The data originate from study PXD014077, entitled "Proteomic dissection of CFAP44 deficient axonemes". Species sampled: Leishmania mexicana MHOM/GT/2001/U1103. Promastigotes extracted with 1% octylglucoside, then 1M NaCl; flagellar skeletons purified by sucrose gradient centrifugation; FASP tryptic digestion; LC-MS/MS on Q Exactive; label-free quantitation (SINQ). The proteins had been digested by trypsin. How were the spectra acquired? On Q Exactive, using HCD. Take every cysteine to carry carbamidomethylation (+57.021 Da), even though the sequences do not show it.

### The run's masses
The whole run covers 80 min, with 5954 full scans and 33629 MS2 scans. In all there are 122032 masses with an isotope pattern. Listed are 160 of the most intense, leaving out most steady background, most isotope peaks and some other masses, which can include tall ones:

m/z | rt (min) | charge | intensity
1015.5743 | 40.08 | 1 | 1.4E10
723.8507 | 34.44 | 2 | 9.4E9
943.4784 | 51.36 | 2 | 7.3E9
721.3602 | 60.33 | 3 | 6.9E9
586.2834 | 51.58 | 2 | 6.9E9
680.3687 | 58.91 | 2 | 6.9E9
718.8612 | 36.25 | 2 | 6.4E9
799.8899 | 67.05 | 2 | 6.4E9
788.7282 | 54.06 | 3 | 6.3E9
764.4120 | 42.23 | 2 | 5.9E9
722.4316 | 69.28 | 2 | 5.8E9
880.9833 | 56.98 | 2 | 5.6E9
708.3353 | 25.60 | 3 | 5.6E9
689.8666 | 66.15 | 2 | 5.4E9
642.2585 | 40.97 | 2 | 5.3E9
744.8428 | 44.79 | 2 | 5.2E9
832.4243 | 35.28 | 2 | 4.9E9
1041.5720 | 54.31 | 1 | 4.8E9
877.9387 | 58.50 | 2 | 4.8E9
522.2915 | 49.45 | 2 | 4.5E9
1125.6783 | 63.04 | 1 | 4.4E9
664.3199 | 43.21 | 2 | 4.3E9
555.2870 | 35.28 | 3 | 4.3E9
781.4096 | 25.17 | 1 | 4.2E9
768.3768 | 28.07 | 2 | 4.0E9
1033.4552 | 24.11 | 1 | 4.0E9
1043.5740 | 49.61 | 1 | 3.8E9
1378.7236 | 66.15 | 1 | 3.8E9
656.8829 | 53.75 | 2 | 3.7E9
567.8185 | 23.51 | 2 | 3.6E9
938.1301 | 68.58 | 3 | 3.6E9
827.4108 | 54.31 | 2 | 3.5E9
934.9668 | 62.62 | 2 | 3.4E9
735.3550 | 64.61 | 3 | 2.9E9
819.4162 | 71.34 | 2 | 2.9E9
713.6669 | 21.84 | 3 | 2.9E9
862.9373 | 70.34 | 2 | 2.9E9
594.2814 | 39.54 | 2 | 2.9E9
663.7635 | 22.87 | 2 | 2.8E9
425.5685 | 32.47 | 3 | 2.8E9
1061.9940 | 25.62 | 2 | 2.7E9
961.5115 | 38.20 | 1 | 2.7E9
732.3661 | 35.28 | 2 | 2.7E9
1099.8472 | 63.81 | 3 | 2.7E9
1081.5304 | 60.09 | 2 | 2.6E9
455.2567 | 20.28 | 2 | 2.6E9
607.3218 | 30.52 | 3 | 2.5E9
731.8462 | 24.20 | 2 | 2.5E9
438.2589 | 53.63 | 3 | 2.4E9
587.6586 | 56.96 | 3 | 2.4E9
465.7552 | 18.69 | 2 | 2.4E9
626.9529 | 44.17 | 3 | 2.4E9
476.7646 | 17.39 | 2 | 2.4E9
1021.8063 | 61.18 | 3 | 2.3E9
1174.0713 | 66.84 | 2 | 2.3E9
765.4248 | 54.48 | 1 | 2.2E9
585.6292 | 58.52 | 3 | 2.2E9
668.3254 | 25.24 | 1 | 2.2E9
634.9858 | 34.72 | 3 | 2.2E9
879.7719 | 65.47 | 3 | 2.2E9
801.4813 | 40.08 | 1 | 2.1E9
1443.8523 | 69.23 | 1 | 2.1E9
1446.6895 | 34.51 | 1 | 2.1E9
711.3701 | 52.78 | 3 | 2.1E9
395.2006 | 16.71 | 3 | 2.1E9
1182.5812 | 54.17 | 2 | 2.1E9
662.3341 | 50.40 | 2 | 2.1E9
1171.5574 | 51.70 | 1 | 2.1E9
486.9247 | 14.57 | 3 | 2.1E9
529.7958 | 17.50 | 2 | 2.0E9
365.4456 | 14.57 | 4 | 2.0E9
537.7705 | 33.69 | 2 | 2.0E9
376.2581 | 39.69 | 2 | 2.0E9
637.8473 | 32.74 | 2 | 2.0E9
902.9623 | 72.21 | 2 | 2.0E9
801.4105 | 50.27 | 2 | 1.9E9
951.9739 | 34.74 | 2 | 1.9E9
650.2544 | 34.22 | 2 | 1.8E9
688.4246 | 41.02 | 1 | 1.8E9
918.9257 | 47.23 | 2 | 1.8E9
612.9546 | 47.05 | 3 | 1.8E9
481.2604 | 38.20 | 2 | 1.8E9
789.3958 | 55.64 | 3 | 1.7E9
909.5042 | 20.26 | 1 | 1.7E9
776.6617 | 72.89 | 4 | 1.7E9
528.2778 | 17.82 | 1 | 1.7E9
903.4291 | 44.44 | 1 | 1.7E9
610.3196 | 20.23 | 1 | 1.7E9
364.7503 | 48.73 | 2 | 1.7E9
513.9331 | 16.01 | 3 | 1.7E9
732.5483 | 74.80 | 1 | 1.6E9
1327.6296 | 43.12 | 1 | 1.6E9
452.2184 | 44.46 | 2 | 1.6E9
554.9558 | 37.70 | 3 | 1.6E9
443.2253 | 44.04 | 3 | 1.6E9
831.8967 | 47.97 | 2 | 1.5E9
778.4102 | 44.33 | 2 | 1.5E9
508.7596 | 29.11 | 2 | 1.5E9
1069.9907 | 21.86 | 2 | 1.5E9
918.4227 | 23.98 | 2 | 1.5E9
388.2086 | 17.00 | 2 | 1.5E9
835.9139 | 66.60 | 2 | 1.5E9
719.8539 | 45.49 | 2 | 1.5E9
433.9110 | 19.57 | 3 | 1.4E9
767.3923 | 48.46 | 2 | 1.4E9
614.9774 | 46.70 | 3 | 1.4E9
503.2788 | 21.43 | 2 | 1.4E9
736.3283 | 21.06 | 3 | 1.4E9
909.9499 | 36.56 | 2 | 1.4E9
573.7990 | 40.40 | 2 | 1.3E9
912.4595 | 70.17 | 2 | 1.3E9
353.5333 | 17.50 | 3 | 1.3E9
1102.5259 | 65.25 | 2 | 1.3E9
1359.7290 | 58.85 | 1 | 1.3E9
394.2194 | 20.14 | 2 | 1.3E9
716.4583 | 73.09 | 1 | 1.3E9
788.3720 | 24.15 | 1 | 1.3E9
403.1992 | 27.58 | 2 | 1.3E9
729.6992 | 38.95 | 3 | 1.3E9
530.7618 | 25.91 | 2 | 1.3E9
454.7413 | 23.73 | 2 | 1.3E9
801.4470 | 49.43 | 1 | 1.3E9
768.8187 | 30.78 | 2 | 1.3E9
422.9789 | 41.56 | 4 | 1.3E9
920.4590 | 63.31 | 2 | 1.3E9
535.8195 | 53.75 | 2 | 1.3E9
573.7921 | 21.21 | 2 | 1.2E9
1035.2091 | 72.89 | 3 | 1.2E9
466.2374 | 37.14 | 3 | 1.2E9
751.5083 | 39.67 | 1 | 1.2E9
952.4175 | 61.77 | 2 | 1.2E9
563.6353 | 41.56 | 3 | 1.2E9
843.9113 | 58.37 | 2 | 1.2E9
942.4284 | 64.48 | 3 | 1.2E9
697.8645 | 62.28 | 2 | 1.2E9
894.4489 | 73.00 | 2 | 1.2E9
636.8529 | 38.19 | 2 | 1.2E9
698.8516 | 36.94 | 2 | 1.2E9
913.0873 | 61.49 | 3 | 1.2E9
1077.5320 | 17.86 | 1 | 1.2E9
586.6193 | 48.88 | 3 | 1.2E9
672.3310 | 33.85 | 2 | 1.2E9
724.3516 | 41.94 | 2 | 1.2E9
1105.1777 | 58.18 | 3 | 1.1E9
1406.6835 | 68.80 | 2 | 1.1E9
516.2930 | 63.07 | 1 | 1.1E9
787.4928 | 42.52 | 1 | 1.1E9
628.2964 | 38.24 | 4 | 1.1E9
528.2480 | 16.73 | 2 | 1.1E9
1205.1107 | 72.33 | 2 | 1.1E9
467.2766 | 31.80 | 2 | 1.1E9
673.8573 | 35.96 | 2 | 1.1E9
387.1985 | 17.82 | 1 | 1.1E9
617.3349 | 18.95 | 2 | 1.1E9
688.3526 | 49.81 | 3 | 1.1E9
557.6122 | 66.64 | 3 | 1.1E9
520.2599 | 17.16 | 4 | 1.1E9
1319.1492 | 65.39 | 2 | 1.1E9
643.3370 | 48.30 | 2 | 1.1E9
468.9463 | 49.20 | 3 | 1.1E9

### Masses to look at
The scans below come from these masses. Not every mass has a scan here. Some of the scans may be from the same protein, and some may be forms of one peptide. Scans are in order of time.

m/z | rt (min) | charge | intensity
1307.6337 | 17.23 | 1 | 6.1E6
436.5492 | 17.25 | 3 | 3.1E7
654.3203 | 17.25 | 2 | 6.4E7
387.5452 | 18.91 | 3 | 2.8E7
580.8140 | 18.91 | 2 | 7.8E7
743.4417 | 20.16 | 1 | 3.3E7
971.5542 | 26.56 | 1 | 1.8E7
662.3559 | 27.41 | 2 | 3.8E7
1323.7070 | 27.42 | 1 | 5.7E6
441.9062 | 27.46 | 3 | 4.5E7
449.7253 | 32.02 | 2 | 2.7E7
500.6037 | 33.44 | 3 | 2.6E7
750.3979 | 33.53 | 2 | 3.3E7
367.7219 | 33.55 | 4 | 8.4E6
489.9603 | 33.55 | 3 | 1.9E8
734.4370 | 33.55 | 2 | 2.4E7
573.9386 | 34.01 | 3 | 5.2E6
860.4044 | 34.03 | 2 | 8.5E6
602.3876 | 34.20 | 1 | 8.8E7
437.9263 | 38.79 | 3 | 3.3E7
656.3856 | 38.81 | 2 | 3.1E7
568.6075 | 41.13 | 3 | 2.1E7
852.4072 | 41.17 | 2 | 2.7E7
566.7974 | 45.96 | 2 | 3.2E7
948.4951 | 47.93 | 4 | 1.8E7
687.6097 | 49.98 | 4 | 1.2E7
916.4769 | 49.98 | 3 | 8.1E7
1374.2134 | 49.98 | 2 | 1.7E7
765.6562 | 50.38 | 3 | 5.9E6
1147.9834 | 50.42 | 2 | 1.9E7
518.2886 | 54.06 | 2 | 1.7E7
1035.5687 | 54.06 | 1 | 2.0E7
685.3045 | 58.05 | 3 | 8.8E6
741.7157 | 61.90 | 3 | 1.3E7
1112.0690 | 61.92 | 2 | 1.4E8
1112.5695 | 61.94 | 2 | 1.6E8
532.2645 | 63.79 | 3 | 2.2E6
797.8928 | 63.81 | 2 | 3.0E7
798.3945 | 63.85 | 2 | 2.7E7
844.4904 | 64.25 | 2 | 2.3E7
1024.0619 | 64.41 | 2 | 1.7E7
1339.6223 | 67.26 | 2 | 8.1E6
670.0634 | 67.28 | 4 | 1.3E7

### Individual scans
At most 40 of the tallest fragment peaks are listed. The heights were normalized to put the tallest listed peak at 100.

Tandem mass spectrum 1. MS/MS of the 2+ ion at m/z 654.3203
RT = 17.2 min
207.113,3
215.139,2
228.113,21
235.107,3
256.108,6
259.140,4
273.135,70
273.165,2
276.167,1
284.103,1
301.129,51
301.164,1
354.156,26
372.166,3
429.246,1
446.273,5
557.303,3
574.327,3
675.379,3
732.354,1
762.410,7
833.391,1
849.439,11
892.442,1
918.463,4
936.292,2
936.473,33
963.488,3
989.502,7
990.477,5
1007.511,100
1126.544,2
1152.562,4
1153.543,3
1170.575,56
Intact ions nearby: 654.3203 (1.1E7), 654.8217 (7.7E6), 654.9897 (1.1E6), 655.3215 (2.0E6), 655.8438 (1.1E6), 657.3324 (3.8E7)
Assignment: HYASSSTQGLTR
Estimated probability: 99%
Peaks accounted for:
* 276.17 = y2
* 446.27 = y4
* 574.33 = y5
* 675.38 = y6
* 762.41 = y7
* 849.44 = y8
* 936.47 = y9
* 1007.51 = y10
* 1170.58 = y11
* 301.13 = b2
* 372.17 = b3
* 259.14 = y2-NH3
* 429.25 = y4-NH3
* 557.30 = y5-NH3
* 918.46 = y9-H2O
* 989.50 = y10-H2O
* 990.48 = y10-NH3
* 1152.56 = y11-H2O
* 1153.54 = y11-NH3
* 354.16 = b3-H2O
* 273.14 = a2
* 207.11 = int YA-CO
* 215.14 = int LT
* 235.11 = int YA

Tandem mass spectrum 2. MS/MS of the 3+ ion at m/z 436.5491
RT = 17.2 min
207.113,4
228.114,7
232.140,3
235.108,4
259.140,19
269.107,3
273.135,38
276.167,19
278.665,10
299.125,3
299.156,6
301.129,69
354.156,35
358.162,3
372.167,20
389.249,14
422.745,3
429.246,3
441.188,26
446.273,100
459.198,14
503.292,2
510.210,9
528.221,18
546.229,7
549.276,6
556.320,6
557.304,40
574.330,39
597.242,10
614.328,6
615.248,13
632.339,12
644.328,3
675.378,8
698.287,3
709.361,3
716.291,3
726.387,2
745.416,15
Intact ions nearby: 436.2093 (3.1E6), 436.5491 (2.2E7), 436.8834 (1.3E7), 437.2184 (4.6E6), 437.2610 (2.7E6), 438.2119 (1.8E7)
Same neutral mass as scan 1, in a different charge state and at about the same time. Shared peaks include that scan's b2, b3, y2, y4, y5 and y6.
Assignment: HYASSSTQGLTR
Estimated probability: 99%
Peaks accounted for:
* 276.17 = y2
* 389.25 = y3
* 446.27 = y4
* 574.33 = y5
* 675.38 = y6
* 301.13 = b2
* 372.17 = b3
* 459.20 = b4
* 546.23 = b5
* 259.14 = y2-NH3
* 429.25 = y4-NH3
* 556.32 = y5-H2O
* 557.30 = y5-NH3
* 278.67 = y5-H2O++
* 354.16 = b3-H2O
* 441.19 = b4-H2O
* 528.22 = b5-H2O
* 615.25 = b6-H2O
* 273.14 = a2
* 207.11 = int YA-CO
* 235.11 = int YA

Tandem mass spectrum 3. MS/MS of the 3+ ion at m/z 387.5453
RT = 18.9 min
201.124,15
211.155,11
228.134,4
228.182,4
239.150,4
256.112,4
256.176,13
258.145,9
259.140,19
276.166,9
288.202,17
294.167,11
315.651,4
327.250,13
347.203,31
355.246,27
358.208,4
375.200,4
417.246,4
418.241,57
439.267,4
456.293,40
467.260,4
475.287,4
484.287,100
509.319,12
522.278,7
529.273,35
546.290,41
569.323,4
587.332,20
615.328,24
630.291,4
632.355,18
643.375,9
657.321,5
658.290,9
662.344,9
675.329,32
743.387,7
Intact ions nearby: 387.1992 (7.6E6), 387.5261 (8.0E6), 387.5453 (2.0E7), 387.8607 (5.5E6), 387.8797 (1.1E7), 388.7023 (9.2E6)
Assignment: RVVEMQAATR
Estimated probability: 99%
Peaks accounted for:
* 276.17 = y2
* 347.20 = y3
* 418.24 = y4
* 256.18 = b2
* 355.25 = b3
* 484.29 = b4
* 615.33 = b5
* 743.39 = b6
* 259.14 = y2-NH3
* 529.27 = y5-NH3
* 239.15 = b2-NH3
* 467.26 = b4-NH3
* 228.18 = a2
* 327.25 = a3
* 456.29 = a4
* 587.33 = a5

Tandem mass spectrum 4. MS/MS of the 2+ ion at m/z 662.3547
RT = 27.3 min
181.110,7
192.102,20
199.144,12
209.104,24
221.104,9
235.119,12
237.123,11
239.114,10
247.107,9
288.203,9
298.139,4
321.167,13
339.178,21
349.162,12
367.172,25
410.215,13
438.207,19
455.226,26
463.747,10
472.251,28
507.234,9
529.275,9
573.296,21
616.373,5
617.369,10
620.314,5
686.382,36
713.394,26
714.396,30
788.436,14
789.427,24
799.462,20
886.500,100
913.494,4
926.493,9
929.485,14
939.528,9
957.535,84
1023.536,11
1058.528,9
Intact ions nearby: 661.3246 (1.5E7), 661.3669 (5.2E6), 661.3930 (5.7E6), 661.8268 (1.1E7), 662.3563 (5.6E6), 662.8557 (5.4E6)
Assignment: AGTHASLLTPAER
Estimated probability: 99%
Peaks accounted for:
* 472.25 = y4
* 573.30 = y5
* 686.38 = y6
* 799.46 = y7
* 886.50 = y8
* 957.54 = y9
* 367.17 = b4
* 438.21 = b5
* 455.23 = y4-NH3
* 939.53 = y9-H2O
* 349.16 = b4-H2O
* 507.23 = b6-H2O
* 620.31 = b7-H2O
* 339.18 = a4
* 410.22 = a5
* 181.11 = int HA-CO
* 209.10 = int HA
* 221.10 = int TH-H2O
* 239.11 = int TH
* 298.14 = int PAE

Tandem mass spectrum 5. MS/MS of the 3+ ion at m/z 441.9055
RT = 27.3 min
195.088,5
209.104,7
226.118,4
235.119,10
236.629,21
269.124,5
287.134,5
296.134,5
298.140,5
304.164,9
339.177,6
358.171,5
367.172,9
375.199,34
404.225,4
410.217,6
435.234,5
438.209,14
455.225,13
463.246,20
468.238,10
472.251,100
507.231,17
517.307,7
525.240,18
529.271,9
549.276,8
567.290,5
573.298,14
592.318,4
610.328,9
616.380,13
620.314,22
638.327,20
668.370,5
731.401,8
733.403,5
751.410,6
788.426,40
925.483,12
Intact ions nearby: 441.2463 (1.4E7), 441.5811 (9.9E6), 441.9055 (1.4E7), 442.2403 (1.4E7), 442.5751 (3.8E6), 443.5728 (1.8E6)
Same neutral mass as scan 4, at another charge and at about the same time. Shared peaks include that scan's b4, b5, y4 and y5.
Assignment: AGTHASLLTPAER
Estimated probability: 99%
Peaks accounted for:
* 304.16 = y2
* 375.20 = y3
* 472.25 = y4
* 236.63 = y4++
* 573.30 = y5
* 367.17 = b4
* 438.21 = b5
* 525.24 = b6
* 638.33 = b7
* 751.41 = b8
* 287.13 = y2-NH3
* 358.17 = y3-NH3
* 455.23 = y4-NH3
* 668.37 = y6-H2O
* 507.23 = b6-H2O
* 620.31 = b7-H2O
* 733.40 = b8-H2O
* 339.18 = a4
* 410.22 = a5
* 610.33 = a7
* 209.10 = int HA
* 296.13 = int GTH
* 298.14 = int PAE

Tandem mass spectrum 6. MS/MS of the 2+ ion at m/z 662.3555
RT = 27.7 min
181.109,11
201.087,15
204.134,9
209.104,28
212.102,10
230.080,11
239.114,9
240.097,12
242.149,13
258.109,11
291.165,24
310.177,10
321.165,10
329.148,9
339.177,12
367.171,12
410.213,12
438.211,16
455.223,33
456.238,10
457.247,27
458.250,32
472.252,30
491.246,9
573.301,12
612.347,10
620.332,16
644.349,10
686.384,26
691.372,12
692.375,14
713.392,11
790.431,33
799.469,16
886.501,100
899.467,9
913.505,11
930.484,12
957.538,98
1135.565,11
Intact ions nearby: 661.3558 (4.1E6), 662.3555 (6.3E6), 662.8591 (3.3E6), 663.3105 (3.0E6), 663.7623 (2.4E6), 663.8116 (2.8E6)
Same precursor as scan 4 and at about the same time. The peaks in common include scan 4's b4, b5, y4, y5, y6, y7, y8 and y9.
Assignment: AGTHASLLTPAER
Estimated probability: 99%
Peaks accounted for:
* 472.25 = y4
* 573.30 = y5
* 686.38 = y6
* 799.47 = y7
* 886.50 = y8
* 957.54 = y9
* 367.17 = b4
* 438.21 = b5
* 455.22 = y4-NH3
* 212.10 = b3-H2O
* 339.18 = a4
* 410.21 = a5
* 181.11 = int HA-CO
* 201.09 = int AE
* 209.10 = int HA
* 239.11 = int TH

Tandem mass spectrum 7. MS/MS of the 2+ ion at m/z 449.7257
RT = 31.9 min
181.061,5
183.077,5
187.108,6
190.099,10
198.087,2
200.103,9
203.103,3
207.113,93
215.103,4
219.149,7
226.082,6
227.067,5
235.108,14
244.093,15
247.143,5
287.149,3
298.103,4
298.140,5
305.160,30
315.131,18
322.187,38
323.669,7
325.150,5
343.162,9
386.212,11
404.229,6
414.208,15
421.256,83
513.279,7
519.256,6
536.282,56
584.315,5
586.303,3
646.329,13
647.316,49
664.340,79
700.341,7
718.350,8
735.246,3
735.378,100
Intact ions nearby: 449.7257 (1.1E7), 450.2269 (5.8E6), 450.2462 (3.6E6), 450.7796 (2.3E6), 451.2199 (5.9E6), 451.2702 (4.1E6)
Assignment: YAQDVFR
Estimated probability: 99%
Peaks accounted for:
* 322.19 = y2
* 421.26 = y3
* 536.28 = y4
* 664.34 = y5
* 735.38 = y6
* 235.11 = b2
* 305.16 = y2-NH3
* 404.23 = y3-NH3
* 519.26 = y4-NH3
* 646.33 = y5-H2O
* 647.32 = y5-NH3
* 323.67 = y5-H2O++
* 718.35 = y6-NH3
* 207.11 = a2
* 187.11 = int DV-CO
* 200.10 = int AQ
* 215.10 = int DV
* 219.15 = int VF-CO
* 244.09 = int QD
* 247.14 = int VF
* 315.13 = int AQD
* 343.16 = int QDV

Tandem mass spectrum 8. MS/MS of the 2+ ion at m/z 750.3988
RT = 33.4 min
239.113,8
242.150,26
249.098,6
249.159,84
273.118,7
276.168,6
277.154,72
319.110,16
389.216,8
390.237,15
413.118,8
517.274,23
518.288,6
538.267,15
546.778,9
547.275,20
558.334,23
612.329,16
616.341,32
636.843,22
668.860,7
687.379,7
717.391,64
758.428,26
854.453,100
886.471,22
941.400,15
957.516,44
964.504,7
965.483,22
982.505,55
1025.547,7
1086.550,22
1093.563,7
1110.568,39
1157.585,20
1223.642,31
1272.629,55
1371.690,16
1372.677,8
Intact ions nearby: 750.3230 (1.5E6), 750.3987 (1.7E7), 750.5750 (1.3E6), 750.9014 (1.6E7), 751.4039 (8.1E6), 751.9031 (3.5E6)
Assignment: KVDAEAQAEAALQR
Estimated probability: 99%
Peaks accounted for:
* 558.33 = y5
* 687.38 = y6
* 758.43 = y7
* 886.47 = y8
* 957.52 = y9
* 1086.55 = y10
* 1157.59 = y11
* 1272.63 = y12
* 1371.69 = y13
Probable co-eluting peptide: YLLQQHTVQVDR, charge 2, m/z 750.40; its peaks: b2 277.15, y3 389.22, b3 390.24, y4 517.27, y5 616.34, y6 717.39, y7 854.45, y8 982.51, y9 1110.57, y10 1223.64

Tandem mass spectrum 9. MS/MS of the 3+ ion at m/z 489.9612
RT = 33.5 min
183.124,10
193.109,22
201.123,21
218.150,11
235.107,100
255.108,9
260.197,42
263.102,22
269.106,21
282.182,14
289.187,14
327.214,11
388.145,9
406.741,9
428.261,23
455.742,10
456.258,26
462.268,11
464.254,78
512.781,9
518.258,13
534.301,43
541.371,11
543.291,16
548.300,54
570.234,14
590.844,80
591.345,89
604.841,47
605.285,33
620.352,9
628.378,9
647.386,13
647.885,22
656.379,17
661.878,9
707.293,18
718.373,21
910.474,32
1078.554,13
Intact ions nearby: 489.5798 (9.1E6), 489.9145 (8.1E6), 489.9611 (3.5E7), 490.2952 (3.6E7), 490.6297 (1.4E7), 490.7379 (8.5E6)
Assignment: RAVESLRDPALLK
Estimated probability: 99%
Peaks accounted for:
* 260.20 = y2
* 541.37 = y5
* 327.21 = b3
* 456.26 = b4
* 543.29 = b5
* 656.38 = b6
* 406.74 = b7++
* 464.25 = b8++
* 512.78 = b9++
* 548.30 = b10++
* 604.84 = b11++
* 647.39 = y12-H2O++
* 910.47 = b8-NH3
* 455.74 = b8-NH3++
* 428.26 = a4
* 628.38 = a6
* 282.18 = int PAL

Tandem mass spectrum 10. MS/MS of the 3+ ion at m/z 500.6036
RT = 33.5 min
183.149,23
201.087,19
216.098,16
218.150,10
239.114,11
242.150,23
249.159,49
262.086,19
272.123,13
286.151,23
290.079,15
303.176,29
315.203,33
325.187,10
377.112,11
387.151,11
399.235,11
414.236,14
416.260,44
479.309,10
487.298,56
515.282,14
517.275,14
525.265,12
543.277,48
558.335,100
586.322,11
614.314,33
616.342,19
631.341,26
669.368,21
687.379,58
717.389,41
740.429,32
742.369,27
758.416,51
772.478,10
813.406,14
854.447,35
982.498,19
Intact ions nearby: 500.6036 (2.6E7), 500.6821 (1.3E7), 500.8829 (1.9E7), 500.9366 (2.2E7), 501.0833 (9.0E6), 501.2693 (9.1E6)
The same neutral mass as scan 8, in a different charge state and at about the same time. The peaks in common include that scan's y5, y6 and y7.
Assignment: KVDAEAQAEAALQR
Estimated probability: 90%
Peaks accounted for:
* 303.18 = y2
* 416.26 = y3
* 487.30 = y4
* 558.34 = y5
* 687.38 = y6
* 758.42 = y7
* 414.24 = b4
* 543.28 = b5
* 614.31 = b6
* 742.37 = b7
* 813.41 = b8
* 286.15 = y2-NH3
* 399.24 = y3-NH3
* 669.37 = y6-H2O
* 325.19 = b3-H2O
* 525.27 = b5-H2O
* 315.20 = a3
* 515.28 = a5
* 586.32 = a6
* 201.09 = int AE
* 242.15 = int LQ
* 272.12 = int AEA
* 387.15 = int DAEA

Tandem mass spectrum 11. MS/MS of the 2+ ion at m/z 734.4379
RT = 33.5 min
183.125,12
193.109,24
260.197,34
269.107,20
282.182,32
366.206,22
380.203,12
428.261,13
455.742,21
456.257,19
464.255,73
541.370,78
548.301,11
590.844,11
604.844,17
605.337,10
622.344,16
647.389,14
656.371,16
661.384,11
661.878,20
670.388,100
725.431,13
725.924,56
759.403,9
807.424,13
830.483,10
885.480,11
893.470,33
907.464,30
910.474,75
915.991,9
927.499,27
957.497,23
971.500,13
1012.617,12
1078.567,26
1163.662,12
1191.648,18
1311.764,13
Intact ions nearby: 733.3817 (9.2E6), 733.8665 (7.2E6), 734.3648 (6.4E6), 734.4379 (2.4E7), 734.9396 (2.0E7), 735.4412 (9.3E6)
The same neutral mass as scan 9, at another charge and at about the same time. Shared peaks include scan 9's b4, b6, b8++, b10++, b11++, y2 and y5.
Assignment: RAVESLRDPALLK
Estimated probability: 99%
Peaks accounted for:
* 260.20 = y2
* 541.37 = y5
* 1012.62 = y9
* 1311.76 = y12
* 456.26 = b4
* 656.37 = b6
* 927.50 = b8
* 464.26 = b8++
* 548.30 = b10++
* 604.84 = b11++
* 661.38 = b12++
* 647.39 = y12-H2O++
* 910.47 = b8-NH3
* 455.74 = b8-NH3++
* 1078.57 = b10-NH3
* 1191.65 = b11-NH3
* 428.26 = a4
* 725.43 = parent-H2O++
* 725.92 = parent-NH3++
* 282.18 = int PAL

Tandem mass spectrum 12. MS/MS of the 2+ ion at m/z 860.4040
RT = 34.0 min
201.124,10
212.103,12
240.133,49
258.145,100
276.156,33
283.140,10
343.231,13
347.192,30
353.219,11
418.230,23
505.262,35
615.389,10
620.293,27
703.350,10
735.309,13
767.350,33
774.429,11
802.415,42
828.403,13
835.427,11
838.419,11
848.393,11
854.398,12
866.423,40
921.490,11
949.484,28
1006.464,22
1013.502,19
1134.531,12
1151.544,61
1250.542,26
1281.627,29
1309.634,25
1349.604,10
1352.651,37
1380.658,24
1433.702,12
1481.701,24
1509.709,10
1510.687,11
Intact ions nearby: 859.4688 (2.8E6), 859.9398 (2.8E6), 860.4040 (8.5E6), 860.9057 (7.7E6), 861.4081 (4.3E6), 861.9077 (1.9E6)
Assignment: RFGASTM(ox)VFSDSAAEK
Estimated probability: 99%
Peaks accounted for:
* 276.16 = y2
* 347.19 = y3
* 418.23 = y4
* 505.26 = y5
* 620.29 = y6
* 854.40 = y8
* 767.35 = b7
* 866.42 = b8
* 1013.50 = b9
* 258.15 = y2-H2O
* 703.35 = b7-CH4SO
* 1151.54 = b11-CH4SO
* 1380.66 = b14-CH4SO
* 1509.71 = b15-CH4SO
* 828.40 = parent-CH4SO++

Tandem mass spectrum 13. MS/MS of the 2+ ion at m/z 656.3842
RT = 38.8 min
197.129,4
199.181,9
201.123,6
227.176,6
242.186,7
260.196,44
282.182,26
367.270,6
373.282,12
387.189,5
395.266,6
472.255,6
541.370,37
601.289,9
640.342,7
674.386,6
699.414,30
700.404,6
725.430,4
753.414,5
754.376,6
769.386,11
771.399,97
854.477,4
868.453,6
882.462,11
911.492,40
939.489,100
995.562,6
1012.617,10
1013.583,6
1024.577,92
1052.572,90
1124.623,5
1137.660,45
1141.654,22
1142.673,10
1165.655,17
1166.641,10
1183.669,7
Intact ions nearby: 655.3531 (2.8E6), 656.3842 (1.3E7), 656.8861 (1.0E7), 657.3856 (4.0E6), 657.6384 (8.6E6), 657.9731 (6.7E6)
Relative to scan 11, the neutral mass is about 156.11 Da lighter. Shared peaks include that scan's y2, y5 and y9. Moved by the same mass: scan 11's b8 to 771.40 (b7 here).
Assignment: AVESLRDPALLK
Estimated probability: 98%
Peaks accounted for:
* 260.20 = y2
* 373.28 = y3
* 541.37 = y5
* 1012.62 = y9
* 1141.65 = y10
* 387.19 = b4
* 771.40 = b7
* 868.45 = b8
* 939.49 = b9
* 1052.57 = b10
* 1165.66 = b11
* 242.19 = y2-H2O
* 1124.62 = y10-NH3
* 754.38 = b7-NH3
* 911.49 = a9
* 1024.58 = a10
* 1137.66 = a11
* 199.18 = int LL-CO
* 201.12 = int SL
* 227.18 = int LL
* 282.18 = int PAL
* 395.27 = int PALL
* 472.26 = int SLRD

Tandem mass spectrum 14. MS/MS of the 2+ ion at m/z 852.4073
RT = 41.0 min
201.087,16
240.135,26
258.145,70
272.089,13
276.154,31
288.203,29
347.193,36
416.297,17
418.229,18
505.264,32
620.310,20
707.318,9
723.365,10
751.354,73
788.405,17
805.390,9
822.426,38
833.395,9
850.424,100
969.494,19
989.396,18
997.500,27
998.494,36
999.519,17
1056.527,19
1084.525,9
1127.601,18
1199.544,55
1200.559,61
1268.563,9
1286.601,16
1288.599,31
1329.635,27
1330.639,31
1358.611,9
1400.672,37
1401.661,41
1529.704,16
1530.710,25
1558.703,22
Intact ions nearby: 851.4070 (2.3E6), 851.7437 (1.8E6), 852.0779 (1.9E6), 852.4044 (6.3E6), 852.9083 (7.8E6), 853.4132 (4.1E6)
Compared with scan 12, the neutral mass is about 15.99 Da lighter. The peaks in common include that scan's y2, y3, y4 and y5. Shifted by that mass: scan 12's b7 to 751.35, b8 to 850.42, b9 to 997.50.
Assignment: RFGASTMVFSDSAAEK
Estimated probability: 99%
Peaks accounted for:
* 276.15 = y2
* 347.19 = y3
* 418.23 = y4
* 505.26 = y5
* 707.32 = y7
* 620.31 = b6
* 751.35 = b7
* 850.42 = b8
* 997.50 = b9
* 1084.53 = b10
* 1199.54 = b11
* 1286.60 = b12
* 258.15 = y2-H2O
* 1529.70 = y15-H2O
* 833.40 = b8-NH3
* 1268.56 = b12-H2O
* 723.37 = a7
* 822.43 = a8
* 969.49 = a9
* 1056.53 = a10
* 201.09 = int AE
* 1530.71 = y15-H2O isotope

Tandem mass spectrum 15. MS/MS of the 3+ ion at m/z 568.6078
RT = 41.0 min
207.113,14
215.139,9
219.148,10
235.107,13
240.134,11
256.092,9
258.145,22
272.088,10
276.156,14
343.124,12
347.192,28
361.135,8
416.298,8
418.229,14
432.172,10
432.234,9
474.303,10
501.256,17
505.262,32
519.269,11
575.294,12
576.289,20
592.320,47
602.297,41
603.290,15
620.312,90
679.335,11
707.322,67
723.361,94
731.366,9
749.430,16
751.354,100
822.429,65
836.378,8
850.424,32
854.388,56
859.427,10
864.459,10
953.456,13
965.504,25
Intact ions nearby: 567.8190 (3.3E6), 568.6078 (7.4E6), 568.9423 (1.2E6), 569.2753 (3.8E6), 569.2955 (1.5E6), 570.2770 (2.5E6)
Same neutral mass as scan 14, at another charge and at about the same time. The peaks in common include scan 14's b6, b7, b8, y2, y3, y4, y5 and y7.
Assignment: RFGASTMVFSDSAAEK
Estimated probability: 99%
Peaks accounted for:
* 276.16 = y2
* 347.19 = y3
* 418.23 = y4
* 505.26 = y5
* 707.32 = y7
* 854.39 = y8
* 953.46 = y9
* 432.23 = b4
* 519.27 = b5
* 620.31 = b6
* 751.35 = b7
* 850.42 = b8
* 258.15 = y2-H2O
* 836.38 = y8-H2O
* 501.26 = b5-H2O
* 602.30 = b6-H2O
* 603.29 = b6-NH3
* 592.32 = a6
* 723.36 = a7
* 822.43 = a8
* 207.11 = int FS-CO
* 235.11 = int FS
* 361.14 = int SDSA

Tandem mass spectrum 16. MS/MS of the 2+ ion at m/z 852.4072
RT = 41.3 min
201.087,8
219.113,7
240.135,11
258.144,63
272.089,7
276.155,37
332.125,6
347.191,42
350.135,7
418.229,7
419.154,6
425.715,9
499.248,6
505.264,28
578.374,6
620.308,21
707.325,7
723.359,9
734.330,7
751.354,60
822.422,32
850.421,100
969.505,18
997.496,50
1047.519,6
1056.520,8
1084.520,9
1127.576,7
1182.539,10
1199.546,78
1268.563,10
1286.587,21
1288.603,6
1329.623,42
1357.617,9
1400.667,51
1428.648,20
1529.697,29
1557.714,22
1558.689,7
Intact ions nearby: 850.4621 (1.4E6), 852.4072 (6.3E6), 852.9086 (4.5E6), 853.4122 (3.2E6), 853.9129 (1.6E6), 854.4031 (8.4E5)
Same precursor as scan 14 and at about the same time. Recurring here: that scan's b10, b11, b12, y2, y3, y4, y5 and y7.
Assignment: RFGASTMVFSDSAAEK
Estimated probability: 99%
Peaks accounted for:
* 276.16 = y2
* 347.19 = y3
* 418.23 = y4
* 505.26 = y5
* 707.33 = y7
* 620.31 = b6
* 751.35 = b7
* 850.42 = b8
* 425.72 = b8++
* 997.50 = b9
* 499.25 = b9++
* 1084.52 = b10
* 1199.55 = b11
* 1286.59 = b12
* 1357.62 = b13
* 1428.65 = b14
* 1557.71 = b15
* 258.14 = y2-H2O
* 1529.70 = y15-H2O
* 734.33 = b7-NH3
* 1268.56 = b12-H2O
* 723.36 = a7
* 822.42 = a8
* 1329.62 = a13
* 1400.67 = a14
* 201.09 = int AE
* 332.13 = int FSD-H2O
* 350.14 = int FSD

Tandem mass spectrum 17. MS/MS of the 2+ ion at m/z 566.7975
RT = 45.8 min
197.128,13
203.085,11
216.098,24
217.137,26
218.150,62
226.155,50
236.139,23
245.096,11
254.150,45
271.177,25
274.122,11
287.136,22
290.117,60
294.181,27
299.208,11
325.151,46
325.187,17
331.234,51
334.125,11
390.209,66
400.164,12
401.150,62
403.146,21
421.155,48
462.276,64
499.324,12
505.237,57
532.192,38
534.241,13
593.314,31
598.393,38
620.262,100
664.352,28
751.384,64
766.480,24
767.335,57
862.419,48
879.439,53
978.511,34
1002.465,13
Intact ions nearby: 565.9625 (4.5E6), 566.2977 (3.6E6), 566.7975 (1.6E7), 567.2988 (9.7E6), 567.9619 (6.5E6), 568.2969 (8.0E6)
Assignment: GPVQSAMMLAK
Estimated probability: 99%
Peaks accounted for:
* 218.15 = y2
* 331.23 = y3
* 462.28 = y4
* 593.31 = y5
* 664.35 = y6
* 751.38 = y7
* 879.44 = y8
* 978.51 = y9
* 254.15 = b3
* 862.42 = y8-NH3
* 236.14 = b3-H2O
* 226.16 = a3
* 287.14 = int QSA
* 290.12 = int SAM
* 325.19 = int PVQ
* 334.13 = int AMM
* 421.16 = int SAMM

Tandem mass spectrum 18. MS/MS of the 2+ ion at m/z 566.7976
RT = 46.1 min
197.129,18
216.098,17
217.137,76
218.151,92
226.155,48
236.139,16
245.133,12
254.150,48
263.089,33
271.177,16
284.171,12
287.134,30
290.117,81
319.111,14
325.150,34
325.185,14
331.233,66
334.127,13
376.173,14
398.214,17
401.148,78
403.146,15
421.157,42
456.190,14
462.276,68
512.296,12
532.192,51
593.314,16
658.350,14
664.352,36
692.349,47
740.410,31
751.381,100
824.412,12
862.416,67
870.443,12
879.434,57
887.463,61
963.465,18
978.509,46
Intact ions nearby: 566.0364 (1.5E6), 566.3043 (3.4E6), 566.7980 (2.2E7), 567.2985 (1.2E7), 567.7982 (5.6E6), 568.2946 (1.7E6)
The same precursor as scan 17 and at about the same time. Shared peaks include scan 17's y2, y3, y4, y5, y6, y7, y8 and y9.
Assignment: GPVQSAMMLAK
Estimated probability: 99%
Peaks accounted for:
* 218.15 = y2
* 331.23 = y3
* 462.28 = y4
* 593.31 = y5
* 664.35 = y6
* 751.38 = y7
* 879.43 = y8
* 978.51 = y9
* 254.15 = b3
* 862.42 = y8-NH3
* 236.14 = b3-H2O
* 226.16 = a3
* 197.13 = int PV
* 216.10 = int QS
* 217.14 = int ML-CO
* 245.13 = int ML
* 263.09 = int MM
* 287.13 = int QSA
* 290.12 = int SAM
* 325.19 = int PVQ
* 334.13 = int AMM
* 376.17 = int MML
* 421.16 = int SAMM

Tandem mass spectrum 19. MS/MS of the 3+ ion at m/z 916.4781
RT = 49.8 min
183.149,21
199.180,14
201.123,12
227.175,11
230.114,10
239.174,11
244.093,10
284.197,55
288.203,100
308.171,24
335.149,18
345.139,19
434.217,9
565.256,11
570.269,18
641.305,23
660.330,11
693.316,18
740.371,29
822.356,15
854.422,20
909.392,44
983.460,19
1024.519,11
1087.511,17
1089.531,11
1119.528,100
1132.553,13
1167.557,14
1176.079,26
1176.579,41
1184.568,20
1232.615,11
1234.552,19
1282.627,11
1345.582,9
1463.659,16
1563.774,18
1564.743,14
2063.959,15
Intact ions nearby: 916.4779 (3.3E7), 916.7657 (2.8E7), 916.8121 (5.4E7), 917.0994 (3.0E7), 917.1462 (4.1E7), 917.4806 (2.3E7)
Assignment: AVLLSSETLNRPQGPPPACVGAEDLR
Estimated probability: 90%
Peaks accounted for:
* 288.20 = y2
* 660.33 = y6
* 1087.51 = y10
* 1184.57 = y11
* 641.31 = y12++
* 1563.77 = y15
* 1024.52 = y19++
* 1132.55 = y21++
* 1176.08 = y22++
* 1232.62 = y23++
* 284.20 = b3
* 1167.56 = y11-NH3
* 1176.58 = y22++ isotope
Probable co-eluting peptide: VAHFDAVNETTVTQDPISEQMVCR, charge 3, m/z 916.43; its peaks: b3 308.17, y2 335.15, y3 434.22, y4 565.26, b5 570.27, y5 693.32, b7 740.37, y6 822.36, y7 909.39, b9 983.46, y9 1119.53, y10 1234.55, y12 1463.66

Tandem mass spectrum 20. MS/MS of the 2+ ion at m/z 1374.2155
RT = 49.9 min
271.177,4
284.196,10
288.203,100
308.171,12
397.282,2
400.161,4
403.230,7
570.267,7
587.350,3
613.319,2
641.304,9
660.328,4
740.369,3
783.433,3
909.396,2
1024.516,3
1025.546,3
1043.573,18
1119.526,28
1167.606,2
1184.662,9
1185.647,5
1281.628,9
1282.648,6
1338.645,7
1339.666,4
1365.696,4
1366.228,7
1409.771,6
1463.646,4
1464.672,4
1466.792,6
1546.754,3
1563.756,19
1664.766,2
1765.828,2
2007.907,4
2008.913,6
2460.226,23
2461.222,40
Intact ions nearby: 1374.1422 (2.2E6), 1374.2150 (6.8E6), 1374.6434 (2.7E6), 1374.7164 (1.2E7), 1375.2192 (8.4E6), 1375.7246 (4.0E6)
The same neutral mass as scan 19, at another charge and at about the same time. Shared peaks include that scan's b3, y2, y6, y15 and y19++.
Assignment: AVLLSSETLNRPQGPPPACVGAEDLR
Estimated probability: 90%
Peaks accounted for:
* 288.20 = y2
* 403.23 = y3
* 660.33 = y6
* 1281.63 = y12
* 1338.65 = y13
* 1563.76 = y15
* 1024.52 = y19++
* 284.20 = b3
* 397.28 = b4
* 1184.66 = b11
* 1409.77 = b13
* 1466.79 = b14
* 2460.23 = b24
* 271.18 = y2-NH3
* 1365.70 = parent-NH3++
* 2461.22 = b24 isotope
Probable co-eluting peptide: VAHFDAVNETTVTQDPISEQMVCR, charge 2, m/z 1374.14; its peaks: b3 308.17, b5 570.27, b6 641.30, b7 740.37, y7 909.40, y9 1119.53, y17 2007.91

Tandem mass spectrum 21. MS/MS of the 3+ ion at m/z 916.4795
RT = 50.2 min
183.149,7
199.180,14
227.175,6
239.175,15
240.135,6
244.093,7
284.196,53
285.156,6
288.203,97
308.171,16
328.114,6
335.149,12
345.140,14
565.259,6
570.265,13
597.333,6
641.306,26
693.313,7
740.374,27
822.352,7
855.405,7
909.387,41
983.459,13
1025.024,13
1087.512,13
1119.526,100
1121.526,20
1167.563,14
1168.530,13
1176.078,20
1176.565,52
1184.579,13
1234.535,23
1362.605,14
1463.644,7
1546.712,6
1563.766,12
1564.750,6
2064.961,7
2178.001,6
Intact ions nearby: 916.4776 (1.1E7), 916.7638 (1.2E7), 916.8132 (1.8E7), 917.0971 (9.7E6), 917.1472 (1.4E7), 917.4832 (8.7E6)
The same neutral mass as scan 20, in a different charge state and at about the same time. Recurring here: that scan's b3, y2 and y15.
Assignment: AVLLSSETLNRPQGPPPACVGAEDLR
Estimated probability: 90%
Peaks accounted for:
* 288.20 = y2
* 1087.51 = y10
* 1184.58 = y11
* 641.31 = y12++
* 1563.77 = y15
* 1176.08 = y22++
* 284.20 = b3
* 1167.56 = y11-NH3
* 1546.71 = y15-NH3
Probable co-eluting peptide: VAHFDAVNETTVTQDPISEQMVCR, charge 3, m/z 916.43; its peaks: b3 308.17, y2 335.15, y4 565.26, b5 570.27, y5 693.31, b7 740.37, y7 909.39, b9 983.46, y9 1119.53, y11 1362.61, y19 2178.00

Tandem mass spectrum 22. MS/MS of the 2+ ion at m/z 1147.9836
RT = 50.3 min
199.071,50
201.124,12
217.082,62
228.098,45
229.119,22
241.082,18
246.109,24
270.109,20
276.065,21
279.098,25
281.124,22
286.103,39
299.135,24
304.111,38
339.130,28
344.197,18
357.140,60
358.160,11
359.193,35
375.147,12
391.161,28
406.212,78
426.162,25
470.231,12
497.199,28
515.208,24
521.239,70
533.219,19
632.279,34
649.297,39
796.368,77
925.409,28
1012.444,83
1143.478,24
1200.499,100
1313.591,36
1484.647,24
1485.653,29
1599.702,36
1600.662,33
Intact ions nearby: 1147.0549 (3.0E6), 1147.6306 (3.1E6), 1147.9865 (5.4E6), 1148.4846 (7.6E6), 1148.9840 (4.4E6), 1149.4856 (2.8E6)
Assignment: SASESAYDGNLGMSEFQDCVK
Estimated probability: 99%
Peaks accounted for:
* 406.21 = y3
* 521.24 = y4
* 649.30 = y5
* 796.37 = y6
* 925.41 = y7
* 1012.44 = y8
* 1143.48 = y9
* 1200.50 = y10
* 1313.59 = y11
* 1484.65 = y13
* 1599.70 = y14
* 246.11 = b3
* 375.15 = b4
* 533.22 = b6
* 632.28 = y5-NH3
* 228.10 = b3-H2O
* 357.14 = b4-H2O
* 515.21 = b6-H2O
* 199.07 = int SE-H2O
* 217.08 = int SE
* 276.07 = int DC
* 279.10 = int YD
* 391.16 = int FQD
* 1485.65 = y13 isotope

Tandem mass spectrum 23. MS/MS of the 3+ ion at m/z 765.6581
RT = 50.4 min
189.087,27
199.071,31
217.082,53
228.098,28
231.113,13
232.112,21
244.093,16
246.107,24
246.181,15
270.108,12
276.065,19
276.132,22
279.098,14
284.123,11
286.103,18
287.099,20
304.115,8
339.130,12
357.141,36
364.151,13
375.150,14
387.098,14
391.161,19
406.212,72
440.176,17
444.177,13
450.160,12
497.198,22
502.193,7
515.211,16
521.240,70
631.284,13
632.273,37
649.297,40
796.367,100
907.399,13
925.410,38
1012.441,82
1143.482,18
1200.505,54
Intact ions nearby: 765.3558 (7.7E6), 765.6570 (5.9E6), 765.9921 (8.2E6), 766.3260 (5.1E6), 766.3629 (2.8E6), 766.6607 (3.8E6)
The same neutral mass as scan 22, at another charge and at about the same time. Shared peaks include that scan's y3, y4, y5, y6, y7, y8, y9 and y10.
Assignment: SASESAYDGNLGMSEFQDCVK
Estimated probability: 99%
Peaks accounted for:
* 246.18 = y2
* 406.21 = y3
* 521.24 = y4
* 649.30 = y5
* 796.37 = y6
* 925.41 = y7
* 1012.44 = y8
* 1143.48 = y9
* 1200.51 = y10
* 246.11 = b3
* 375.15 = b4
* 631.28 = y5-H2O
* 632.27 = y5-NH3
* 907.40 = y7-H2O
* 228.10 = b3-H2O
* 357.14 = b4-H2O
* 444.18 = b5-H2O
* 515.21 = b6-H2O
* 189.09 = int SE-CO
* 199.07 = int SE-H2O
* 217.08 = int SE
* 244.09 = int QD
* 276.07 = int DC
* 279.10 = int YD
* 286.10 = int SES-H2O
* 287.10 = int DGN
* 304.12 = int SES
* 364.15 = int SEF
* 391.16 = int FQD
* 450.16 = int YDGN

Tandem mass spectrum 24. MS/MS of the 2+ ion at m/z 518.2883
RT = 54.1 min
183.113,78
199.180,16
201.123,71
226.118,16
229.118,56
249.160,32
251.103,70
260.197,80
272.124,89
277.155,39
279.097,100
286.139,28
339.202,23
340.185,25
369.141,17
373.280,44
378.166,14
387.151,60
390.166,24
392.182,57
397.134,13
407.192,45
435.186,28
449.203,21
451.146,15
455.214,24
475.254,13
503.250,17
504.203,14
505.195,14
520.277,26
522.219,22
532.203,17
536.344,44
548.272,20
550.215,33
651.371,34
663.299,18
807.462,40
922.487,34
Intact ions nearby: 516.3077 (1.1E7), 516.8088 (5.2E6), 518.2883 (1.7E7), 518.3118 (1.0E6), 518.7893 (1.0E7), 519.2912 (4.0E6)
Assignment: LDGVDYLLK
Estimated probability: 99%
Peaks accounted for:
* 260.20 = y2
* 373.28 = y3
* 536.34 = y4
* 651.37 = y5
* 807.46 = y7
* 922.49 = y8
* 229.12 = b2
* 286.14 = b3
* 663.30 = b6
* 201.12 = a2
* 272.12 = int DGV
* 378.17 = int VDY
* 387.15 = int DGVD
* 392.18 = int DYL
* 435.19 = int GVDY

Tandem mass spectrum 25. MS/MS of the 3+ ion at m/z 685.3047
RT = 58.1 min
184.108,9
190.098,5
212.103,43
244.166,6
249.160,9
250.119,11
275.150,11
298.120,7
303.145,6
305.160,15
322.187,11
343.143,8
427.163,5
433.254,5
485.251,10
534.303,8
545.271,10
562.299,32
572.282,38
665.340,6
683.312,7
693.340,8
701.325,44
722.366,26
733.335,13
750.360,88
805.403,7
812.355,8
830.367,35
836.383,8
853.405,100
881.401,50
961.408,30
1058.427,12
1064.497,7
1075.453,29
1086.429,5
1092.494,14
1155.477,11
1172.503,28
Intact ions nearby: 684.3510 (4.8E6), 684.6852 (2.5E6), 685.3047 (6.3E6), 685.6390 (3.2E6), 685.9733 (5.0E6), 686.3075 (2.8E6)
Assignment: RYLEMGMPNMEESYFR as its M+1 isotope
Estimated probability: 99%
Peaks accounted for:
* 322.19 = y2
* 485.25 = y3
* 572.28 = y4
* 701.33 = y5
* 830.37 = y6
* 961.41 = y7
* 1075.45 = y8
* 1172.50 = y9
* 433.25 = b3
* 562.30 = b4
* 693.34 = b5
* 750.36 = b6
* 881.40 = b7
* 1092.49 = b9
* 305.16 = y2-NH3
* 683.31 = y5-H2O
* 812.36 = y6-H2O
* 1058.43 = y8-NH3
* 1155.48 = y9-NH3
* 303.15 = b2-NH3
* 545.27 = b4-NH3
* 733.34 = b6-NH3
* 534.30 = a4
* 665.34 = a5
* 722.37 = a6
* 853.41 = a7
* 1064.50 = a9
* 184.11 = int PN-CO
* 212.10 = int PN
* 343.14 = int MPN

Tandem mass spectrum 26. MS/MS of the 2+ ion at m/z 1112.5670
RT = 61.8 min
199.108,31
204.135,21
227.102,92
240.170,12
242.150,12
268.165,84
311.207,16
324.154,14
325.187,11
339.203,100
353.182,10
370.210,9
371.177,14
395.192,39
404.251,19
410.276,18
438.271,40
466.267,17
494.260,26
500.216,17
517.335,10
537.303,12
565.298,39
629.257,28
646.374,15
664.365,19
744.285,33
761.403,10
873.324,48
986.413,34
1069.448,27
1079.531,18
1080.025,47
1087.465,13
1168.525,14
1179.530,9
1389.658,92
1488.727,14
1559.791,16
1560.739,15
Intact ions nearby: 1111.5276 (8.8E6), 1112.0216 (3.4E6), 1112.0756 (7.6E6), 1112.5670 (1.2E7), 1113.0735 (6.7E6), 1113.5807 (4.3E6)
Assignment: GIPEPAVAVPLCEEDEITVGK as its M+1 isotope
Estimated probability: 99%
Peaks accounted for:
* 204.14 = y2
* 404.25 = y4
* 517.34 = y5
* 646.37 = y6
* 761.40 = y7
* 1179.53 = y10
* 1389.66 = y12
* 1488.73 = y13
* 268.17 = b3
* 494.26 = b5
* 565.30 = b6
* 664.37 = b7
* 240.17 = a3
* 466.27 = a5
* 537.30 = a6
* 242.15 = int AVA
* 324.15 = int PEP
* 339.20 = int PAVA
* 371.18 = int PLC
* 395.19 = int PEPA
* 438.27 = int PAVAV
* 500.22 = int PLCE
* 629.26 = int PLCEE
* 744.29 = int PLCEED

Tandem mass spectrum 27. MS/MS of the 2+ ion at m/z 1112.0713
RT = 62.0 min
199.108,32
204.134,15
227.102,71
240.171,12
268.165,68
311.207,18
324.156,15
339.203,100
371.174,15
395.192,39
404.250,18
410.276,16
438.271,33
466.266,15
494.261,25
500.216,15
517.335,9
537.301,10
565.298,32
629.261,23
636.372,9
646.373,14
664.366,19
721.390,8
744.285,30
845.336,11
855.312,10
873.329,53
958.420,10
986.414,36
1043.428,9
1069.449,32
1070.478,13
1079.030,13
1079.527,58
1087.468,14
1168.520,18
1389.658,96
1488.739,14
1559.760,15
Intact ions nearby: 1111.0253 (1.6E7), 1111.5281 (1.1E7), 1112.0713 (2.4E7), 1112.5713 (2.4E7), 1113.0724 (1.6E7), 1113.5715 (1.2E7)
Assignment: GIPEPAVAVPLCEEDEITVGK
Estimated probability: 99%
Peaks accounted for:
* 204.13 = y2
* 404.25 = y4
* 517.34 = y5
* 646.37 = y6
* 1389.66 = y12
* 1559.76 = y14
* 268.17 = b3
* 494.26 = b5
* 565.30 = b6
* 664.37 = b7
* 240.17 = a3
* 466.27 = a5
* 537.30 = a6
* 636.37 = a7
* 324.16 = int PEP
* 339.20 = int PAVA
* 371.17 = int PLC
* 395.19 = int PEPA
* 438.27 = int PAVAV
* 500.22 = int PLCE
* 629.26 = int PLCEE
* 744.29 = int PLCEED

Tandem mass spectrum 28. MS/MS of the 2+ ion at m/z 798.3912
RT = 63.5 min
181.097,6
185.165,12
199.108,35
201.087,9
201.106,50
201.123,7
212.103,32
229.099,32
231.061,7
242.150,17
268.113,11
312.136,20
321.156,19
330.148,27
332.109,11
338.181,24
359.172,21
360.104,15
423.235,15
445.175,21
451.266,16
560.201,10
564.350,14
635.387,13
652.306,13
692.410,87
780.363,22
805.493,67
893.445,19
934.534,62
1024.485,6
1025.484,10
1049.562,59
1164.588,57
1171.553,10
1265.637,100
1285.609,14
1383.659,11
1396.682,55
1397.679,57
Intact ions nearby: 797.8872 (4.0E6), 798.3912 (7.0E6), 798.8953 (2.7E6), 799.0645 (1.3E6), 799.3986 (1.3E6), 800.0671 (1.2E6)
Assignment: TPMTDDEIGALLYR as its M+1 isotope
Estimated probability: 99%
Peaks accounted for:
* 338.18 = y2
* 451.27 = y3
* 564.35 = y4
* 635.39 = y5
* 692.41 = y6
* 805.49 = y7
* 934.53 = y8
* 1049.56 = y9
* 1164.59 = y10
* 1265.64 = y11
* 1396.68 = y12
* 199.11 = b2
* 330.15 = b3
* 321.16 = y2-NH3
* 181.10 = b2-H2O
* 312.14 = b3-H2O
* 201.11 = int PM-CO
* 229.10 = int PM
* 231.06 = int DD
* 242.15 = int IGA
* 332.11 = int TDD
* 360.10 = int DDE
* 445.18 = int PMTD
* 560.20 = int PMTDD
* 1397.68 = y12 isotope

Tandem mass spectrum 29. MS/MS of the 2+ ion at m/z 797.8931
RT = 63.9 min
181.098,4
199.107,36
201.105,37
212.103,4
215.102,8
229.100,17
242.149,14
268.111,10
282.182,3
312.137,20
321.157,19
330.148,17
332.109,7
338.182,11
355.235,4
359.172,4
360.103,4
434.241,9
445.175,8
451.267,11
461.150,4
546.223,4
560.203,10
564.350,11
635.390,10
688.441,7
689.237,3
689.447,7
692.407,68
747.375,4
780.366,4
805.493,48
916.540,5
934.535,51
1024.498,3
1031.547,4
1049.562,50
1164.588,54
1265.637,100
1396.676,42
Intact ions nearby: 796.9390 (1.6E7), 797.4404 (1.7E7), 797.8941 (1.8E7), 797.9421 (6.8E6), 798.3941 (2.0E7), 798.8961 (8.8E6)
Assignment: TPMTDDEIGALLYR
Estimated probability: 99%
Peaks accounted for:
* 338.18 = y2
* 451.27 = y3
* 564.35 = y4
* 635.39 = y5
* 692.41 = y6
* 805.49 = y7
* 934.54 = y8
* 1049.56 = y9
* 1164.59 = y10
* 1265.64 = y11
* 1396.68 = y12
* 747.38 = y13++
* 199.11 = b2
* 330.15 = b3
* 546.22 = b5
* 321.16 = y2-NH3
* 434.24 = y3-NH3
* 1031.55 = y9-H2O
* 181.10 = b2-H2O
* 312.14 = b3-H2O
* 201.11 = int PM-CO
* 229.10 = int PM
* 242.15 = int IGA
* 332.11 = int TDD
* 355.24 = int IGAL
* 360.10 = int DDE
* 445.18 = int PMTD
* 461.15 = int TDDE
* 560.20 = int PMTDD

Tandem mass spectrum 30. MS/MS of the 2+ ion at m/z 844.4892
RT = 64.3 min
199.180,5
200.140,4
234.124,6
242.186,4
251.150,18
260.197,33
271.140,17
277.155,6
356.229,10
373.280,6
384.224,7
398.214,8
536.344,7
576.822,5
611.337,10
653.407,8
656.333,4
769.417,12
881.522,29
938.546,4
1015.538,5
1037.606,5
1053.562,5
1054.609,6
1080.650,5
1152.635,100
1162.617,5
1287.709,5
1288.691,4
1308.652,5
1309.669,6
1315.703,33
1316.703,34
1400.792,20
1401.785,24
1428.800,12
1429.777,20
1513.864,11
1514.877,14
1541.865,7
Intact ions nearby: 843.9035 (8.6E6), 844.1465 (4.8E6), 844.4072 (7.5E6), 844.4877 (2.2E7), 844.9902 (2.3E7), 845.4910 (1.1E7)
Compared with scan 24, this peptide measures about 652.40 Da heavier. Recurring here: scan 24's y2, y3 and y4. Shifted by that mass: scan 24's b2 to 881.52 (b8 here), b3 to 938.55 (b9 here), b6 to 1315.70 (b12 here).
Assignment: VGNIIRLDGVDYLLK
Estimated probability: 99%
Peaks accounted for:
* 260.20 = y2
* 373.28 = y3
* 536.34 = y4
* 271.14 = b3
* 384.22 = b4
* 653.41 = b6
* 881.52 = b8
* 938.55 = b9
* 1037.61 = b10
* 1152.64 = b11
* 576.82 = b11++
* 1315.70 = b12
* 1541.87 = b14
* 242.19 = y2-H2O
* 1513.86 = y13-H2O
* 356.23 = a4
* 1287.71 = a12
* 277.16 = int YL
* 1316.70 = b12 isotope
* 1514.88 = y13-H2O isotope

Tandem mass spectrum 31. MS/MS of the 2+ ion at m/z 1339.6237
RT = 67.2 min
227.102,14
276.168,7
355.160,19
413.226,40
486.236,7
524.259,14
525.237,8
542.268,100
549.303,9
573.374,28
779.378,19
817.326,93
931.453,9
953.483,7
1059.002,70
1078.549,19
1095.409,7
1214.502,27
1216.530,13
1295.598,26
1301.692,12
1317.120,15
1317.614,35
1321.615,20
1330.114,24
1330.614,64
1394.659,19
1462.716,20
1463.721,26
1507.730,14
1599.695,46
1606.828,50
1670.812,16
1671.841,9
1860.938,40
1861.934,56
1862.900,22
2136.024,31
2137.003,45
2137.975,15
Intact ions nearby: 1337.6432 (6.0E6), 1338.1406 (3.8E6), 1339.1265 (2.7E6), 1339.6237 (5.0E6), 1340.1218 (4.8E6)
Assignment: TGTSVDIFTRPFFIYDCDEHTR as its M+1 isotope
Estimated probability: 90%
Peaks accounted for:
* 276.17 = y2
* 413.23 = y3
* 542.27 = y4
* 817.33 = y6
* 1095.41 = y8
* 1599.70 = y12
* 1059.00 = y16++
* 1078.55 = b10
* 1860.94 = b16
* 524.26 = y4-H2O
* 525.24 = y4-NH3
* 1330.11 = parent-H2O++
* 1330.61 = parent-NH3++
* 1861.93 = b16 isotope

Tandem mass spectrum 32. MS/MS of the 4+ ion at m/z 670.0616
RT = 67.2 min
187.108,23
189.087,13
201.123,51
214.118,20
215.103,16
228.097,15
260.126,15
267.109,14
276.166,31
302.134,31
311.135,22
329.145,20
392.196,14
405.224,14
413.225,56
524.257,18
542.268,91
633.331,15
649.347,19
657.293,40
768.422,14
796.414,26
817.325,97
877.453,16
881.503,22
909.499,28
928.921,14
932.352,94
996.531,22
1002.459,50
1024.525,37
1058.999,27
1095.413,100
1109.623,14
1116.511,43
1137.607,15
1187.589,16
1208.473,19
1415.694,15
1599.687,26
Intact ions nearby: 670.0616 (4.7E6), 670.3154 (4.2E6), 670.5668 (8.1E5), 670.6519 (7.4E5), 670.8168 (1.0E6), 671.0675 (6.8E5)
Assignment: TGTSVDIFTRPFFIYDCDEHTR
Estimated probability: 99%
Peaks accounted for:
* 276.17 = y2
* 413.23 = y3
* 542.27 = y4
* 657.29 = y5
* 817.33 = y6
* 932.35 = y7
* 1095.41 = y8
* 1599.69 = y12
* 928.92 = y14++
* 1002.46 = y15++
* 1059.00 = y16++
* 1116.51 = y17++
* 260.13 = b3
* 524.26 = y4-H2O
* 187.11 = int SV
* 189.09 = int TS
* 215.10 = int VD
* 267.11 = int EH
* 302.13 = int SVD
* 392.20 = int PFF
* 405.22 = int FTR

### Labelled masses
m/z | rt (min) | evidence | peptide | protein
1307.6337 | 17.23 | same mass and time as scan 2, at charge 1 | HYASSSTQGLTR | Rib72 protein-like protein (E9AU74)
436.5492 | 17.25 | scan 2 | HYASSSTQGLTR | Rib72 protein-like protein (E9AU74)
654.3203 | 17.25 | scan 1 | HYASSSTQGLTR | Rib72 protein-like protein (E9AU74)
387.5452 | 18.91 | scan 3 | RVVEMQAATR | Rib72 protein-like protein (E9AU74)
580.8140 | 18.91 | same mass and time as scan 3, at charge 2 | RVVEMQAATR | Rib72 protein-like protein (E9AU74)
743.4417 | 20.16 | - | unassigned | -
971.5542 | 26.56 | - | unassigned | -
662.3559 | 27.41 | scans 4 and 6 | AGTHASLLTPAER | Rib72 protein-like protein (E9AU74)
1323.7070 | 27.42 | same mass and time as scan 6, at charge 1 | AGTHASLLTPAER | Rib72 protein-like protein (E9AU74)
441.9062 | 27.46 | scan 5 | AGTHASLLTPAER | Rib72 protein-like protein (E9AU74)
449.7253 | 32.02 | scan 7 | YAQDVFR | Rib72 protein-like protein (E9AU74)
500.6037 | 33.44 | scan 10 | KVDAEAQAEAALQR | Rib72 protein-like protein (E9AU74)
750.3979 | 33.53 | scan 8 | KVDAEAQAEAALQR | Rib72 protein-like protein (E9AU74)
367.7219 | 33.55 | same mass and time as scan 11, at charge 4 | RAVESLRDPALLK | Rib72 protein-like protein (E9AU74)
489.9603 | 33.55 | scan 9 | RAVESLRDPALLK | Rib72 protein-like protein (E9AU74)
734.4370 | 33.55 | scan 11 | RAVESLRDPALLK | Rib72 protein-like protein (E9AU74)
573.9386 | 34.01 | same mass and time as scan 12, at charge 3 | RFGASTM(ox)VFSDSAAEK | Rib72 protein-like protein (E9AU74)
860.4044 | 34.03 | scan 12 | RFGASTM(ox)VFSDSAAEK | Rib72 protein-like protein (E9AU74)
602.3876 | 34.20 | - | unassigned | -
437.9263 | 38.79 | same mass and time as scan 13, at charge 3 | AVESLRDPALLK | Rib72 protein-like protein (E9AU74)
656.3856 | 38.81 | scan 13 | AVESLRDPALLK | Rib72 protein-like protein (E9AU74)
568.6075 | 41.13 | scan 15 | RFGASTMVFSDSAAEK | Rib72 protein-like protein (E9AU74)
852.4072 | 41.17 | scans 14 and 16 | RFGASTMVFSDSAAEK | Rib72 protein-like protein (E9AU74)
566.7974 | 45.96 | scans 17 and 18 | GPVQSAMMLAK | Rib72 protein-like protein (E9AU74)
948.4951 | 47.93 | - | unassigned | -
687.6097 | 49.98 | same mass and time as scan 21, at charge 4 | AVLLSSETLNRPQGPPPACVGAEDLR | Rib72 protein-like protein (E9AU74)
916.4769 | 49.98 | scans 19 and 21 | AVLLSSETLNRPQGPPPACVGAEDLR | Rib72 protein-like protein (E9AU74)
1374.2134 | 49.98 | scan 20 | AVLLSSETLNRPQGPPPACVGAEDLR | Rib72 protein-like protein (E9AU74)
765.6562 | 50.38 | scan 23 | SASESAYDGNLGMSEFQDCVK | Rib72 protein-like protein (E9AU74)
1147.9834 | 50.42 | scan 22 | SASESAYDGNLGMSEFQDCVK | Rib72 protein-like protein (E9AU74)
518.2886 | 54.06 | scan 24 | LDGVDYLLK | Rib72 protein-like protein (E9AU74)
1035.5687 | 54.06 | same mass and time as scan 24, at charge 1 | LDGVDYLLK | Rib72 protein-like protein (E9AU74)
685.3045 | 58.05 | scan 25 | RYLEMGMPNMEESYFR as its M+1 isotope | Rib72 protein-like protein (E9AU74)
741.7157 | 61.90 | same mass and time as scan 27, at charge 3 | GIPEPAVAVPLCEEDEITVGK | Rib72 protein-like protein (E9AU74)
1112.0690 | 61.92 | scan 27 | GIPEPAVAVPLCEEDEITVGK | Rib72 protein-like protein (E9AU74)
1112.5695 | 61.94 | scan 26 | GIPEPAVAVPLCEEDEITVGK as its M+1 isotope | Rib72 protein-like protein (E9AU74)
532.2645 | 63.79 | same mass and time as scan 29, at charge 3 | TPMTDDEIGALLYR | Rib72 protein-like protein (E9AU74)
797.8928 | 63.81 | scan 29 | TPMTDDEIGALLYR | Rib72 protein-like protein (E9AU74)
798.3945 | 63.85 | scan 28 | TPMTDDEIGALLYR as its M+1 isotope | Rib72 protein-like protein (E9AU74)
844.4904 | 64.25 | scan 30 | VGNIIRLDGVDYLLK | Rib72 protein-like protein (E9AU74)
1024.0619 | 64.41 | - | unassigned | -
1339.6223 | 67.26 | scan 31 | TGTSVDIFTRPFFIYDCDEHTR as its M+1 isotope | Rib72 protein-like protein (E9AU74)
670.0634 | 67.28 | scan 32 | TGTSVDIFTRPFFIYDCDEHTR | Rib72 protein-like protein (E9AU74)

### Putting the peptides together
- Scans 1, 2, 3, 4, 5, 6, 7, 8, 9, 10, 11, 12, 13, 14, 15, 16, 17, 18, 19, 20, 21, 22, 23, 24, 25, 26, 27, 28, 29, 30, 31 and 32: 17 peptides of Rib72 protein-like protein (LMXM_36_6380, E9AU74). These scans cover residues 217-239, 305-352, 359-379, 398-413, 421-427, 476-503, 511-526, 551-562, 635-659, 677-697 and 702-715 of its 741 residues.